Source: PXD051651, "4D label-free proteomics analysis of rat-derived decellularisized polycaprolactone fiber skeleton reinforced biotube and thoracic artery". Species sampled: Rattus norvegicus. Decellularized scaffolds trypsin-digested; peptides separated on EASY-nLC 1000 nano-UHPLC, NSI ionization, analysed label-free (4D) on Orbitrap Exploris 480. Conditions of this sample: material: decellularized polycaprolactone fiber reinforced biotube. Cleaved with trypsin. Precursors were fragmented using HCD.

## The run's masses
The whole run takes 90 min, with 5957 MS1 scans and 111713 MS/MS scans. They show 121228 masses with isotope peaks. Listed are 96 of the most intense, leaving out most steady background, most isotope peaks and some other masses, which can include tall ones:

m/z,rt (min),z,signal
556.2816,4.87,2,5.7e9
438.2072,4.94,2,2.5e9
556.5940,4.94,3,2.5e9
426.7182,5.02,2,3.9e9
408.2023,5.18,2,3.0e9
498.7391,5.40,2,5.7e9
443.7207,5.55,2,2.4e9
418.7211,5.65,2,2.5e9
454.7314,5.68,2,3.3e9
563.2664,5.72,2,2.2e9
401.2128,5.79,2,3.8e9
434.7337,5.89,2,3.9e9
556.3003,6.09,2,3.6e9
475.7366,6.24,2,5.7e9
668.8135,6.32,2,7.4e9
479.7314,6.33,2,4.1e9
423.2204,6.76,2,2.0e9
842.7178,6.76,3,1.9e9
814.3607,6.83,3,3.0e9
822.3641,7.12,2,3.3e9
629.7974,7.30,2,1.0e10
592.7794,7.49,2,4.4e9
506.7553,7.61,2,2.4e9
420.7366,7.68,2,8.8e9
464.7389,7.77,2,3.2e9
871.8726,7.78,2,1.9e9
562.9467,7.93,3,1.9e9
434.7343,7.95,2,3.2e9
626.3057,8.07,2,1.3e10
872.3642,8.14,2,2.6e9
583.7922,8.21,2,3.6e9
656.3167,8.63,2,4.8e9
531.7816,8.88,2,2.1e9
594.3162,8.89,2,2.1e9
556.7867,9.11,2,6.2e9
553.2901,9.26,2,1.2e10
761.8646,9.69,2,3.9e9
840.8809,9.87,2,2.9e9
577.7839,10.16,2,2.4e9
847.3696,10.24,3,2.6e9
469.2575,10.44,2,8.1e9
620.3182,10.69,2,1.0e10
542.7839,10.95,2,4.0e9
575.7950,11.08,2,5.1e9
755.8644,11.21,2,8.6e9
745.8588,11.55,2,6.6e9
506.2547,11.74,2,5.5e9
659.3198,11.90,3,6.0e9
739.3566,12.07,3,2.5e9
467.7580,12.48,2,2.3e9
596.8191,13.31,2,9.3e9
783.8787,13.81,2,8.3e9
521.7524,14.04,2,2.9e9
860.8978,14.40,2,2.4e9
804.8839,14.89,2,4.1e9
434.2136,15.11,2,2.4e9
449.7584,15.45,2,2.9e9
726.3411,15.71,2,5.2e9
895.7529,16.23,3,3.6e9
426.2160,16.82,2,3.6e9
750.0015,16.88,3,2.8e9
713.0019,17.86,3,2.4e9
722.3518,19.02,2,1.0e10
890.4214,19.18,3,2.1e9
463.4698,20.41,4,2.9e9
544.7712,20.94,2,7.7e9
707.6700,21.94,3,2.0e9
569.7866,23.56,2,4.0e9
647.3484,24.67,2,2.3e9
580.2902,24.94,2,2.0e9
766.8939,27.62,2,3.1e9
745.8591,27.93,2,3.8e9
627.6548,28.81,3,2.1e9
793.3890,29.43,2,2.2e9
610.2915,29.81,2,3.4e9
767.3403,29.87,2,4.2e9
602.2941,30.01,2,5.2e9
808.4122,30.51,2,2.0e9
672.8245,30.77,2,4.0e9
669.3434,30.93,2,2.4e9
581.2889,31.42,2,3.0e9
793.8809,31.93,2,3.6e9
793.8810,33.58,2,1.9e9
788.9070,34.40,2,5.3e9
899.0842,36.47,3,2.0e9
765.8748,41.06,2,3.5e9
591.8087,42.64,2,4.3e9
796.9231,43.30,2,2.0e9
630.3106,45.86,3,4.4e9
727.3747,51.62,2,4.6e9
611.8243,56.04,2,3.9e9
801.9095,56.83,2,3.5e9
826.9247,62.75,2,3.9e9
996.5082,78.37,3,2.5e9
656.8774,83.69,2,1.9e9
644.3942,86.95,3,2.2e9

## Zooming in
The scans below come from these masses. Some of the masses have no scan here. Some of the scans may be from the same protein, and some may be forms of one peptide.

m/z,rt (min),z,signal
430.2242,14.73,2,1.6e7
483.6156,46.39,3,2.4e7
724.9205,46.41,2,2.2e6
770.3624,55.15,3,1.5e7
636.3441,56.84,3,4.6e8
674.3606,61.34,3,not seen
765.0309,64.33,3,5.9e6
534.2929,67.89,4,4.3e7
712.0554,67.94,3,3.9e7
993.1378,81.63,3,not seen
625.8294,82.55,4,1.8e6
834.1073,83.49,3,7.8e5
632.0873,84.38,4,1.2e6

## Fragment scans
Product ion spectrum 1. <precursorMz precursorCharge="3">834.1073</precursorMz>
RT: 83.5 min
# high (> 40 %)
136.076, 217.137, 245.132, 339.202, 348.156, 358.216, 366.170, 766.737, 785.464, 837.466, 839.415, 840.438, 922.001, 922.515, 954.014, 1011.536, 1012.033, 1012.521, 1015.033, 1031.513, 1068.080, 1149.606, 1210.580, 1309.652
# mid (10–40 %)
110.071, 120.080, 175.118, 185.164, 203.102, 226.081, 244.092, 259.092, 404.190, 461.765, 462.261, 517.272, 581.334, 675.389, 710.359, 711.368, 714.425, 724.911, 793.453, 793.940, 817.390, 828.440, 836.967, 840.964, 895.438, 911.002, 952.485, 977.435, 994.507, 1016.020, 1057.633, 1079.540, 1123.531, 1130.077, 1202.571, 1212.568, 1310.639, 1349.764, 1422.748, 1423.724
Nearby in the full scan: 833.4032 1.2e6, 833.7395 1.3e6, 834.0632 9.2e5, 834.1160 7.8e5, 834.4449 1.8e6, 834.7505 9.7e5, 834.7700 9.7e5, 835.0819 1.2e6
Explained peaks: 175.118 is y1 | 714.425 is y6 | 785.464 is y7 | 922.515 is y8 | 461.765 is y8 2+ | 1349.764 is y13 | 675.389 is y13 2+ | 724.911 is y14 2+ | 793.453 is y15 2+ | 836.967 is y16 2+ | 954.014 is y18 2+ | 1011.536 is y19 2+ | 1068.080 is y20 2+ | 1149.606 is y21 2+ | 766.737 is y21 3+ | 203.102 is b2 | 366.170 is b3 | 348.156 is b3-H2O | 828.440 is p-NH3 3+ | 110.071 is H immonium | 120.080 is F immonium | 136.076 is Y immonium | 837.466 is y16 2+ M+1 | 1012.033 is y19 2+ M+1
Best hit: TTYLN(deam)SFSHVGTGIVHAINNVVR [fairly confident, 90%]
From: Collagen alpha-2(VI) chain (Col6a2, A6JKC0)

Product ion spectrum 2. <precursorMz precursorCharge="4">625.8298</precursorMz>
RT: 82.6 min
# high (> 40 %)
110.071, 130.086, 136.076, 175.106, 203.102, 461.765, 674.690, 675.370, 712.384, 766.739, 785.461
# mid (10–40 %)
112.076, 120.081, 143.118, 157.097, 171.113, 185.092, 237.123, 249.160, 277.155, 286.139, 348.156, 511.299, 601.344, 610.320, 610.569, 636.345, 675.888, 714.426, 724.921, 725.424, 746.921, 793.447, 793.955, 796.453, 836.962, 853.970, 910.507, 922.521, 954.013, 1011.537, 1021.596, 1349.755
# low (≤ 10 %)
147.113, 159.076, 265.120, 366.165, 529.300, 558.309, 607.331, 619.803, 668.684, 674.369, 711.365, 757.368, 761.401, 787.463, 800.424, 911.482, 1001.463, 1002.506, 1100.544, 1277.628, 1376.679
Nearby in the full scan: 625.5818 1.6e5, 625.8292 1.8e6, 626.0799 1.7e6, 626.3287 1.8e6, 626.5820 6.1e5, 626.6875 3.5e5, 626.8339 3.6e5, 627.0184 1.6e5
Same neutral mass as scan 1, at another charge. Shared peaks include scan 1's y8 2+, y13, y14 2+, y15 2+, y16 2+, y18 2+, y19 2+ and y21 3+.
Explained peaks: 601.344 is y5 | 714.426 is y6 | 785.461 is y7 | 922.521 is y8 | 461.765 is y8 2+ | 1021.596 is y9 | 511.299 is y9 2+ | 1349.755 is y13 | 724.921 is y14 2+ | 793.447 is y15 2+ | 529.300 is y15 3+ | 836.962 is y16 2+ | 558.309 is y16 3+ | 910.507 is y17 2+ | 607.331 is y17 3+ | 954.013 is y18 2+ | 636.345 is y18 3+ | 1011.537 is y19 2+ | 674.690 is y19 3+ | 712.384 is y20 3+ | 766.739 is y21 3+ | 800.424 is y22 3+ | 203.102 is b2 | 366.165 is b3 | 1002.506 is y19-H2O 2+ | 185.092 is b2-H2O | 348.156 is b3-H2O | 175.106 is a2 | 143.118 is internal-GI-CO | 157.097 is internal-VG | 159.076 is internal-GT | 171.113 is internal-GI | 237.123 is internal-TY-CO | 249.160 is internal-YL-CO | 265.120 is internal-TY | 277.155 is internal-YL | 110.071 is H immonium | 120.081 is F immonium | 136.076 is Y immonium | 725.424 is y14 2+ M+1 | 793.955 is y15 2+ M+1
Best hit: TTYLN(deam)SFSHVGTGIVHAINNVVR [fairly confident, 95%]
From: Collagen alpha-2(VI) chain (Col6a2, A6JKC0)

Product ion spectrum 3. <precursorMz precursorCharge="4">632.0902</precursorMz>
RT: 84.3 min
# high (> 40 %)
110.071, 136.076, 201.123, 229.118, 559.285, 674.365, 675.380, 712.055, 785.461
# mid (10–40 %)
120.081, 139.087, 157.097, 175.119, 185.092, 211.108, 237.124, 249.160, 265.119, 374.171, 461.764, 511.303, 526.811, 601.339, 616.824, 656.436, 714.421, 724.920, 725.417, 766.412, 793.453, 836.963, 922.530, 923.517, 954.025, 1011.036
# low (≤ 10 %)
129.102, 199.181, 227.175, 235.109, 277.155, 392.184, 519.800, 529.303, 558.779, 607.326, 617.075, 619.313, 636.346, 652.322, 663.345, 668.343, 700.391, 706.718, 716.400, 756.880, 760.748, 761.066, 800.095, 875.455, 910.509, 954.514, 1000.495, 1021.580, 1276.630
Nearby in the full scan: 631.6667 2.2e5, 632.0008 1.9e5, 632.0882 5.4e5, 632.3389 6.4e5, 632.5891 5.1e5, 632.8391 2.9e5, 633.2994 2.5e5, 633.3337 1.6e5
Relative to scan 1, this peptide measures about 25.03 Da heavier. The peaks in common include that scan's y7, y8, y8 2+, y13 2+, y14 2+, y15 2+, y16 2+ and y18 2+.
Explained peaks: 175.119 is y1 | 601.339 is y5 | 714.421 is y6 | 785.461 is y7 | 922.530 is y8 | 461.764 is y8 2+ | 1021.580 is y9 | 511.303 is y9 2+ | 675.380 is y13 2+ | 724.920 is y14 2+ | 793.453 is y15 2+ | 529.303 is y15 3+ | 836.963 is y16 2+ | 910.509 is y17 2+ | 607.326 is y17 3+ | 954.025 is y18 2+ | 636.346 is y18 3+ | 1011.036 is y19 2+ | 674.365 is y19 3+ | 712.055 is y20 3+ | 766.412 is y21 3+ | 800.095 is y22 3+ | 229.118 is b2 | 392.184 is b3 | 619.313 is b5 | 716.400 is y14-NH3 2+ | 211.108 is b2-H2O | 374.171 is b3-H2O | 201.123 is a2 | 129.102 is internal-VG-CO | 157.097 is internal-VG | 235.109 is internal-SF | 237.124 is internal-TY-CO | 249.160 is internal-YL-CO | 265.119 is internal-TY | 277.155 is internal-YL | 110.071 is H immonium | 120.081 is F immonium | 136.076 is Y immonium | 725.417 is y14 2+ M+1
Best hit: (+26)-TTYLNSFSHVGTGIVHAINNVVR [leaning, 70%]; or other [doubtful, 30%]
From: Collagen alpha-2(VI) chain (Col6a2, A6JKC0), if the peptide is right

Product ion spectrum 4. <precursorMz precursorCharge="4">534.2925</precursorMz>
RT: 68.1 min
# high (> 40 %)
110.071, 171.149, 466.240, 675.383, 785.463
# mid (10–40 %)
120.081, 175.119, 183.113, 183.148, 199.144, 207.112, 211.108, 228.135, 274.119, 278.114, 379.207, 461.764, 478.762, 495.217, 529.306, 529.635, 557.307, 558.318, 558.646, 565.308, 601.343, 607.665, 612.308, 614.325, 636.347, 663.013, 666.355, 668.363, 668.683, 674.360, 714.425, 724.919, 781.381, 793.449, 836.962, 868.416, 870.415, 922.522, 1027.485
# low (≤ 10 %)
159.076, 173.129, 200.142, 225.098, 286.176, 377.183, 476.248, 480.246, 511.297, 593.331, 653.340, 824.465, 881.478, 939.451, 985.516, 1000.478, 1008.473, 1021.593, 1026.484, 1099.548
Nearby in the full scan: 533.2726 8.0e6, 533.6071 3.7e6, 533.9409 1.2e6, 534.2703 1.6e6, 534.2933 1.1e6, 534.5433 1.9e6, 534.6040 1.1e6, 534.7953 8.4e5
Relative to scan 2, this peptide measures about 366.15 Da lighter. The peaks in common include that scan's y9, y9 2+, y14 2+, y15 2+, y15 3+, y16 2+, y16 3+ and y18 3+.
Explained peaks: 175.119 is y1 | 601.343 is y5 | 714.425 is y6 | 785.463 is y7 | 922.522 is y8 | 461.764 is y8 2+ | 1021.593 is y9 | 511.297 is y9 2+ | 675.383 is y13 2+ | 724.919 is y14 2+ | 793.449 is y15 2+ | 529.306 is y15 3+ | 836.962 is y16 2+ | 558.318 is y16 3+ | 636.347 is y18 3+ | 674.360 is y19 3+ | 228.135 is b2 | 1000.478 is b10 | 211.108 is b2-NH3 | 200.142 is a2 | 159.076 is internal-GT | 171.149 is internal-VV-CO | 199.144 is internal-VV | 225.098 is internal-SH | 110.071 is H immonium | 120.081 is F immonium
Best hit: LNSFSHVGTGIVHAINNVVR [confident, 99%]
From: Collagen alpha-2(VI) chain (Col6a2, A6JKC0)

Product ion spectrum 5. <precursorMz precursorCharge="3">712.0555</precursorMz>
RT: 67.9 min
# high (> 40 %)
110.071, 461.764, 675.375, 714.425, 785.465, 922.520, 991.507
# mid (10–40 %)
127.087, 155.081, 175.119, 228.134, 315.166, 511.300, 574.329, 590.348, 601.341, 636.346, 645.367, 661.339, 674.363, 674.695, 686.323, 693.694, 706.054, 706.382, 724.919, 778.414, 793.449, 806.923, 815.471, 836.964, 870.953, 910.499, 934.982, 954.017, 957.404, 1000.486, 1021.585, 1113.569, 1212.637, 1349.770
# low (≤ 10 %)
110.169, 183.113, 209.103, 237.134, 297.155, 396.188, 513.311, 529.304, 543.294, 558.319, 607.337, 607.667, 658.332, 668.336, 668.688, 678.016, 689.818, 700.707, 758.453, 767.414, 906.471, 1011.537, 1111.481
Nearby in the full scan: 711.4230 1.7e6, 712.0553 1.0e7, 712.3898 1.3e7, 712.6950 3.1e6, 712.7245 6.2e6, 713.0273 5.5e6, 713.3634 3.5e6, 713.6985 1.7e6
The same neutral mass as scan 4, at another charge and at about the same time. The peaks in common include that scan's y8 2+, y9, y9 2+, y14 2+, y15 2+, y16 2+, y18 3+ and y19 3+.
Explained peaks: 175.119 is y1 | 601.341 is y5 | 714.425 is y6 | 785.465 is y7 | 922.520 is y8 | 461.764 is y8 2+ | 1021.585 is y9 | 511.300 is y9 2+ | 1349.770 is y13 | 724.919 is y14 2+ | 793.449 is y15 2+ | 836.964 is y16 2+ | 910.499 is y17 2+ | 607.337 is y17 3+ | 954.017 is y18 2+ | 636.346 is y18 3+ | 674.363 is y19 3+ | 228.134 is b2 | 315.166 is b3 | 686.323 is b6 | 1000.486 is b10 | 1113.569 is b11 | 1212.637 is b12 | 767.414 is b15 2+ | 297.155 is b3-H2O | 658.332 is a6 | 706.054 is p-H2O 3+ | 706.382 is p-NH3 3+ | 209.103 is internal-HA | 237.134 is internal-HV | 110.071 is H immonium | 607.667 is y17 3+ M+1 | 674.695 is y19 3+ M+1
Best hit: LNSFSHVGTGIVHAINNVVR [confident, 99%]
From: Collagen alpha-2(VI) chain (Col6a2, A6JKC0)

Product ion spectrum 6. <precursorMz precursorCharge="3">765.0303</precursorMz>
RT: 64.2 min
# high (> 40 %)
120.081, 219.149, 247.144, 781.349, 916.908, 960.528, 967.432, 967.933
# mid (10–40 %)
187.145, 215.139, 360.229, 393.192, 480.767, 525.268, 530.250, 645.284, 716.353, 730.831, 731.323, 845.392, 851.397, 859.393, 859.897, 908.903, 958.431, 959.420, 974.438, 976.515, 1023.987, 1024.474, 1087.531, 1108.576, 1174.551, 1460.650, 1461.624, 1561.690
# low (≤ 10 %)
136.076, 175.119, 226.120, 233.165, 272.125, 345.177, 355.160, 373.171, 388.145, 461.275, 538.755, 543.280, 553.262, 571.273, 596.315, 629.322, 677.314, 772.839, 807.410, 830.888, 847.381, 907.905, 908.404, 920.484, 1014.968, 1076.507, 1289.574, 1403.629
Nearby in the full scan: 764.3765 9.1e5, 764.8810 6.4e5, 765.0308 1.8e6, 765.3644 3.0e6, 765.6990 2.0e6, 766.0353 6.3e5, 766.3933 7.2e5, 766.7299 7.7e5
Explained peaks: 175.119 is y1 | 393.192 is y3 | 530.250 is y4 | 629.322 is y5 | 716.353 is y6 | 845.392 is y7 | 974.438 is y8 | 1087.531 is y9 | 1174.551 is y10 | 1289.574 is y11 | 645.284 is y11 2+ | 1403.629 is y12 | 1460.650 is y13 | 730.831 is y13 2+ | 1561.690 is y14 | 781.349 is y14 2+ | 830.888 is y15 2+ | 859.393 is y16 2+ | 916.908 is y17 2+ | 967.432 is y18 2+ | 1023.987 is y19 2+ | 247.144 is b2 | 360.229 is b3 | 461.275 is b4 | 772.839 is y14-NH3 2+ | 907.905 is y17-H2O 2+ | 908.404 is y17-NH3 2+ | 958.431 is y18-H2O 2+ | 1014.968 is y19-H2O 2+ | 219.149 is a2 | 187.145 is internal-LT-CO | 215.139 is internal-LT | 272.125 is internal-DGV | 373.171 is internal-TDGV | 388.145 is internal-TGND | 120.081 is F immonium | 859.897 is y16 2+ M+1 | 908.903 is y17-NH3 2+ M+1 | 967.933 is y18 2+ M+1
Best hit: VFLTDGVTGNDSLEESVHSMR [confident, 99%]
From: Collagen alpha-2(VI) chain (Col6a2, A6JKC0)

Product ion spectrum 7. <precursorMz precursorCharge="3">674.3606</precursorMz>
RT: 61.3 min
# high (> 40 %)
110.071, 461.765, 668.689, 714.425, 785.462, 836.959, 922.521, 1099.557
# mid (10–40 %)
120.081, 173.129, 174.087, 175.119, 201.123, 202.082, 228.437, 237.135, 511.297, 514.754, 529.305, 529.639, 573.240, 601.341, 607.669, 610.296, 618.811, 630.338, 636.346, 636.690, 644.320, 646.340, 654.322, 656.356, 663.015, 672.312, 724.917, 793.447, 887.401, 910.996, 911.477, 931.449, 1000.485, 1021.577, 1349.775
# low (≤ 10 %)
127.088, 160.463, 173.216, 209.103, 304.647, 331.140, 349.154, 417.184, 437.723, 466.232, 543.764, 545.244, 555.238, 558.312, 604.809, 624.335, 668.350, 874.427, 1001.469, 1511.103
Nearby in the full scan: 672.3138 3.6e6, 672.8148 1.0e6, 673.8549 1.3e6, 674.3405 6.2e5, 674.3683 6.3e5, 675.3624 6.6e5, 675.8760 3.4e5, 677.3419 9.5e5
Compared with scan 4, this peptide measures about 113.08 Da lighter. The peaks in common include scan 4's y8 2+, y9, y9 2+, y14 2+, y15 2+, y16 2+, y16 3+ and y18 3+. Moved by the same mass: that scan's b10 to 887.401 (b9 here).
Explained peaks: 175.119 is y1 | 601.341 is y5 | 714.425 is y6 | 785.462 is y7 | 922.521 is y8 | 461.765 is y8 2+ | 1021.577 is y9 | 511.297 is y9 2+ | 1349.775 is y13 | 724.917 is y14 2+ | 793.447 is y15 2+ | 836.959 is y16 2+ | 558.312 is y16 3+ | 636.346 is y18 3+ | 202.082 is b2 | 349.154 is b3 | 573.240 is b5 | 672.312 is b6 | 887.401 is b9 | 1000.485 is b10 | 1099.557 is b11 | 618.811 is b12 2+ | 654.322 is b13 2+ | 331.140 is b3-H2O | 555.238 is b5-H2O | 610.296 is b12-NH3 2+ | 174.087 is a2 | 545.244 is a5 | 668.350 is p-H2O 3+ | 668.689 is p-NH3 3+ | 209.103 is internal-HA | 237.135 is internal-HV | 110.071 is H immonium | 120.081 is F immonium
Best hit: NSFSHVGTGIVHAINNVVR [confident, 99%]
From: Collagen alpha-2(VI) chain (Col6a2, A6JKC0)

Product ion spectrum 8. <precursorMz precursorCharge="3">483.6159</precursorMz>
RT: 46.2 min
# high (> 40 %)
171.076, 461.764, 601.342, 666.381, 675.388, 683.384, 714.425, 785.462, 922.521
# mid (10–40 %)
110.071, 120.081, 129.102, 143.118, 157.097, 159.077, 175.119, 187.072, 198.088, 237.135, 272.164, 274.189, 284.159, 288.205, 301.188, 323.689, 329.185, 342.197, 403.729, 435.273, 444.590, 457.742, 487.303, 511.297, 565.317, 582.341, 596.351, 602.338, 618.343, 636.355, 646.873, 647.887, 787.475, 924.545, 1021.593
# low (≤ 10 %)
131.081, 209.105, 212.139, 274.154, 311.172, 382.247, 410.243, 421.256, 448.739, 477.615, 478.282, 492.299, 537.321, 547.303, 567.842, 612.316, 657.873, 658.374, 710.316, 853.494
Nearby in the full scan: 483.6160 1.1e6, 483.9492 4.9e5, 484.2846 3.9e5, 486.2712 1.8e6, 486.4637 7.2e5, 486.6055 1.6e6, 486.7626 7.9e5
Compared with scan 7, the neutral mass is about 572.23 Da lighter. The peaks in common include scan 7's y1, y5, y6, y7, y8, y8 2+, y9 and y9 2+.
Explained peaks: 175.119 is y1 | 274.189 is y2 | 487.303 is y4 | 601.342 is y5 | 714.425 is y6 | 785.462 is y7 | 922.521 is y8 | 461.764 is y8 2+ | 1021.593 is y9 | 511.297 is y9 2+ | 567.842 is y10 2+ | 596.351 is y11 2+ | 646.873 is y12 2+ | 675.388 is y13 2+ | 157.097 is b2 | 666.381 is y13-H2O 2+ | 410.243 is b5-H2O | 323.689 is b7-H2O 2+ | 129.102 is a2 | 477.615 is p-H2O 3+ | 131.081 is internal-GT-CO | 159.077 is internal-GT | 209.105 is internal-HA | 237.135 is internal-VH | 421.256 is internal-IVHA | 110.071 is H immonium
Best hit: VGTGIVHAINNVVR [confident, 99%]
From: Collagen alpha-2(VI) chain (Col6a2, A6JKC0)

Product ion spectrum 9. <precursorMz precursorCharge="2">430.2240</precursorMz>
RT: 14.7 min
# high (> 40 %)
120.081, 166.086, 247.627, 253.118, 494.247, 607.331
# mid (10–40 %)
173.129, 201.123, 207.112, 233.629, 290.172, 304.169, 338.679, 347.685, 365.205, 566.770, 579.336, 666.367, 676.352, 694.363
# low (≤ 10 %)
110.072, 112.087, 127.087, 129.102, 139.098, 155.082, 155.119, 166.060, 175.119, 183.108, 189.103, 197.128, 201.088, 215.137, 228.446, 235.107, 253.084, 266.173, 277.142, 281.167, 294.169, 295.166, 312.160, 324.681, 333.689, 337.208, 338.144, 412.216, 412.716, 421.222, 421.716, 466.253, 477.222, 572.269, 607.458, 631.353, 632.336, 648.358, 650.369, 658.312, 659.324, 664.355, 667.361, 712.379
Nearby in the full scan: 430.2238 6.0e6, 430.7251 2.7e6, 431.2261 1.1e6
Explained peaks: 166.086 is y1 | 253.118 is y2 | 294.169 is b2 | 365.205 is b3 | 494.247 is b4 | 247.627 is b4 2+ | 607.331 is b5 | 304.169 is b5 2+ | 694.363 is b6 | 347.685 is b6 2+ | 235.107 is y2-H2O | 277.142 is b2-NH3 | 477.222 is b4-NH3 | 295.166 is b5-H2O 2+ | 676.352 is b6-H2O | 338.679 is b6-H2O 2+ | 266.173 is a2 | 337.208 is a3 | 466.253 is a4 | 579.336 is a5 | 666.367 is a6 | 421.222 is p-H2O 2+ | 421.716 is p-NH3 2+ | 173.129 is internal-LS-CO | 201.088 is internal-AE | 201.123 is internal-LS | 338.144 is internal-HAE | 110.072 is H immonium | 112.087 is R-NH3 immonium | 120.081 is F immonium
Best hit: RHAELSF [fairly confident, 95%]
From: Collagen alpha-2(VI) chain (Col6a2, A6JKC0)

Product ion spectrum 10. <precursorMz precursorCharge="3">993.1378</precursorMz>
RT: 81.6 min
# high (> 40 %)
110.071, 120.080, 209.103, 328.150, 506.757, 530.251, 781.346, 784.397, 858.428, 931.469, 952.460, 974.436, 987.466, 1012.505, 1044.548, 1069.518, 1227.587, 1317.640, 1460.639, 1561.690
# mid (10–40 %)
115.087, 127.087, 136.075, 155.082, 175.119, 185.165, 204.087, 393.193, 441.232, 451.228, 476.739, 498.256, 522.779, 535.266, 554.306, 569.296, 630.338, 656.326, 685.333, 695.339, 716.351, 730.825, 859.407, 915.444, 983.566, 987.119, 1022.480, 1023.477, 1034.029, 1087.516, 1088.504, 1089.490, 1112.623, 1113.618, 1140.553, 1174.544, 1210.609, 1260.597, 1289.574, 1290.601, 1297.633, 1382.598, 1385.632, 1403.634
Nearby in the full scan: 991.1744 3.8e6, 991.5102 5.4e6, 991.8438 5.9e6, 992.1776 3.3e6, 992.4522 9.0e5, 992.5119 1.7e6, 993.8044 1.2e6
Compared with scan 6, the neutral mass is about 684.32 Da heavier. Shared peaks include scan 6's y10, y11, y12, y13, y13 2+, y14, y14 2+ and y16 2+. Moved by the same mass: that scan's b2 to 931.469 (b8 here), b3 to 1044.548 (b9 here).
Explained peaks: 175.119 is y1 | 393.193 is y3 | 530.251 is y4 | 716.351 is y6 | 974.436 is y8 | 1087.516 is y9 | 1174.544 is y10 | 1289.574 is y11 | 1403.634 is y12 | 1460.639 is y13 | 730.825 is y13 2+ | 1561.690 is y14 | 781.346 is y14 2+ | 859.407 is y16 2+ | 209.103 is b2 | 451.228 is b4 | 685.333 is b6 | 784.397 is b7 | 931.469 is b8 | 1044.548 is b9 | 522.779 is b9 2+ | 1317.640 is b12 | 1069.518 is y9-H2O | 535.266 is y9-H2O 2+ | 1385.632 is y12-H2O | 1088.504 is y20-H2O 2+ | 987.119 is p-H2O 3+ | 987.466 is p-NH3 3+ | 110.071 is H immonium | 120.080 is F immonium
Best hit: HAELSFVFLTDGVTGNDSLEESVHSMR [confident, 99%]
From: Collagen alpha-2(VI) chain (Col6a2, A6JKC0)

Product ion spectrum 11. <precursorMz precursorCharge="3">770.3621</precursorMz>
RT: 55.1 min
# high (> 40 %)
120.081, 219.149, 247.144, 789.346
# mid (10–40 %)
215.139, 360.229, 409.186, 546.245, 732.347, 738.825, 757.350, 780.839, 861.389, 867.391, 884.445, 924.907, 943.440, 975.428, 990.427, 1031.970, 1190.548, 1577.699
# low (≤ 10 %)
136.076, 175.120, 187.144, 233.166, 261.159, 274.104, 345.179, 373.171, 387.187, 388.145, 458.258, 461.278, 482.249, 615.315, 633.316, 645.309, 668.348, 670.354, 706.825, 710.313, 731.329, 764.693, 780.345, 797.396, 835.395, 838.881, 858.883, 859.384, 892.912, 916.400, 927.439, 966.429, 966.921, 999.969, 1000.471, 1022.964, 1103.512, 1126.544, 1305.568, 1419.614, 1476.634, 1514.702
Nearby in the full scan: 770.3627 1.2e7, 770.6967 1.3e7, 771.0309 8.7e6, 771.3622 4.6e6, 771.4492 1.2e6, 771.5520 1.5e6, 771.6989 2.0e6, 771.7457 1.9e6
Relative to scan 6, the neutral mass is about 16.00 Da heavier. The peaks in common include that scan's b2, b3, b4 and y1. Moved by the same mass: that scan's y3 to 409.186, y4 to 546.245, y5 to 645.309, y6 to 732.347, y7 to 861.389.
Explained peaks: 175.120 is y1 | 409.186 is y3 | 546.245 is y4 | 645.309 is y5 | 732.347 is y6 | 861.389 is y7 | 990.427 is y8 | 1103.512 is y9 | 1190.548 is y10 | 1305.568 is y11 | 1419.614 is y12 | 710.313 is y12 2+ | 1476.634 is y13 | 738.825 is y13 2+ | 1577.699 is y14 | 789.346 is y14 2+ | 838.881 is y15 2+ | 867.391 is y16 2+ | 924.907 is y17 2+ | 975.428 is y18 2+ | 1031.970 is y19 2+ | 247.144 is b2 | 360.229 is b3 | 461.278 is b4 | 633.316 is b6 | 482.249 is y4-CH4SO | 668.348 is y6-CH4SO | 1126.544 is y10-CH4SO | 706.825 is y13-CH4SO 2+ | 757.350 is y14-CH4SO 2+ | 780.345 is y14-H2O 2+ | 780.839 is y14-NH3 2+ | 835.395 is y16-CH4SO 2+ | 858.883 is y16-NH3 2+ | 916.400 is y17-NH3 2+ | 966.429 is y18-H2O 2+ | 966.921 is y18-NH3 2+ | 999.969 is y19-CH4SO 2+ | 1022.964 is y19-H2O 2+ | 615.315 is b6-H2O | 219.149 is a2 | 764.693 is p-NH3 3+ | 187.144 is internal-LT-CO | 215.139 is internal-LT | 233.166 is internal-FL-CO | 261.159 is internal-FL | 274.104 is internal-TDG | 373.171 is internal-TDGV | 387.187 is internal-LTDG | 388.145 is internal-TGND | 120.081 is F immonium | 859.384 is y16-NH3 2+ M+1 | 1000.471 is y19-CH4SO 2+ M+1
Best hit: VFLTDGVTGNDSLEESVHSM(ox)R [confident, 99%]
From: Collagen alpha-2(VI) chain (Col6a2, A6JKC0)

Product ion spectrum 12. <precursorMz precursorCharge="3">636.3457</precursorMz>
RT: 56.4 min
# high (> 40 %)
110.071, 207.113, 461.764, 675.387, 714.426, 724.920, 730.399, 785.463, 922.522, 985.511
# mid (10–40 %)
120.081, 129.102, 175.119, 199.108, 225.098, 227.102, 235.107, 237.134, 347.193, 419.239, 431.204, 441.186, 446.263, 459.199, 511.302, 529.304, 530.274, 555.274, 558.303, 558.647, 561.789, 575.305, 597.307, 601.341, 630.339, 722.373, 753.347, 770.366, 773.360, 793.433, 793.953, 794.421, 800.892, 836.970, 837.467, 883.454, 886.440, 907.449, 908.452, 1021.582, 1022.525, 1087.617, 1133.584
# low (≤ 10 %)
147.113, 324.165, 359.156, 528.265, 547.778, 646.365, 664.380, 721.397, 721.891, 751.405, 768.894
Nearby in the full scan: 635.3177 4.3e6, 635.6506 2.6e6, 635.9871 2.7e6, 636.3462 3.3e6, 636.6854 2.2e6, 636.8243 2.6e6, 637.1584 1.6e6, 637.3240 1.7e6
Against scan 7, the neutral mass is about 114.04 Da lighter. Shared peaks include that scan's y6, y7, y8, y8 2+, y9, y9 2+, y14 2+ and y16 2+. Shifted by that mass: scan 7's b3 to 235.107 (b2 here), b5 to 459.199 (b4 here), b9 to 773.360 (b8 here), b10 to 886.440 (b9 here), b11 to 985.511 (b10 here).
Explained peaks: 175.119 is y1 | 601.341 is y5 | 714.426 is y6 | 785.463 is y7 | 922.522 is y8 | 461.764 is y8 2+ | 1021.582 is y9 | 511.302 is y9 2+ | 675.387 is y13 2+ | 724.920 is y14 2+ | 529.304 is y15 3+ | 836.970 is y16 2+ | 235.107 is b2 | 459.199 is b4 | 773.360 is b8 | 886.440 is b9 | 985.511 is b10 | 561.789 is b11 2+ | 597.307 is b12 2+ | 441.186 is b4-H2O | 207.113 is a2 | 431.204 is a4 | 630.339 is p-H2O 3+ | 225.098 is internal-SH | 237.134 is internal-HV | 324.165 is internal-SHV | 110.071 is H immonium | 120.081 is F immonium | 837.467 is y16 2+ M+1
Best hit: SFSHVGTGIVHAINNVVR [confident, 99%]
From: Collagen alpha-2(VI) chain (Col6a2, A6JKC0)

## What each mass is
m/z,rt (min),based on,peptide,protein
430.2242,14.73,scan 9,RHAELSF,Col6a2
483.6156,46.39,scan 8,VGTGIVHAINNVVR,Col6a2
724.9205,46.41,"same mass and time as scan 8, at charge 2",VGTGIVHAINNVVR,Col6a2
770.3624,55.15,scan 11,VFLTDGVTGNDSLEESVHSM(ox)R,Col6a2
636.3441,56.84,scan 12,SFSHVGTGIVHAINNVVR,Col6a2
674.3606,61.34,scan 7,NSFSHVGTGIVHAINNVVR,Col6a2
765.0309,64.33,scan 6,VFLTDGVTGNDSLEESVHSMR,Col6a2
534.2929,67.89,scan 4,LNSFSHVGTGIVHAINNVVR,Col6a2
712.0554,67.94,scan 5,LNSFSHVGTGIVHAINNVVR,Col6a2
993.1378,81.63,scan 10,HAELSFVFLTDGVTGNDSLEESVHSMR,Col6a2
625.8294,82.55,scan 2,TTYLN(deam)SFSHVGTGIVHAINNVVR,Col6a2
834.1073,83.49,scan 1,TTYLN(deam)SFSHVGTGIVHAINNVVR,Col6a2
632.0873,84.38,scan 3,(+26)-TTYLNSFSHVGTGIVHAINNVVR (uncertain),"Col6a2, if the peptide is right"

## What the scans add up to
- Scans 1, 2, 4, 5, 6, 7, 8, 9, 10, 11 and 12: 8 peptides of Collagen alpha-2(VI) chain (Col6a2, A6JKC0). These scans cover residues 916-938 and 946-973 of its 1027 residues. Scan 3 may belong here too.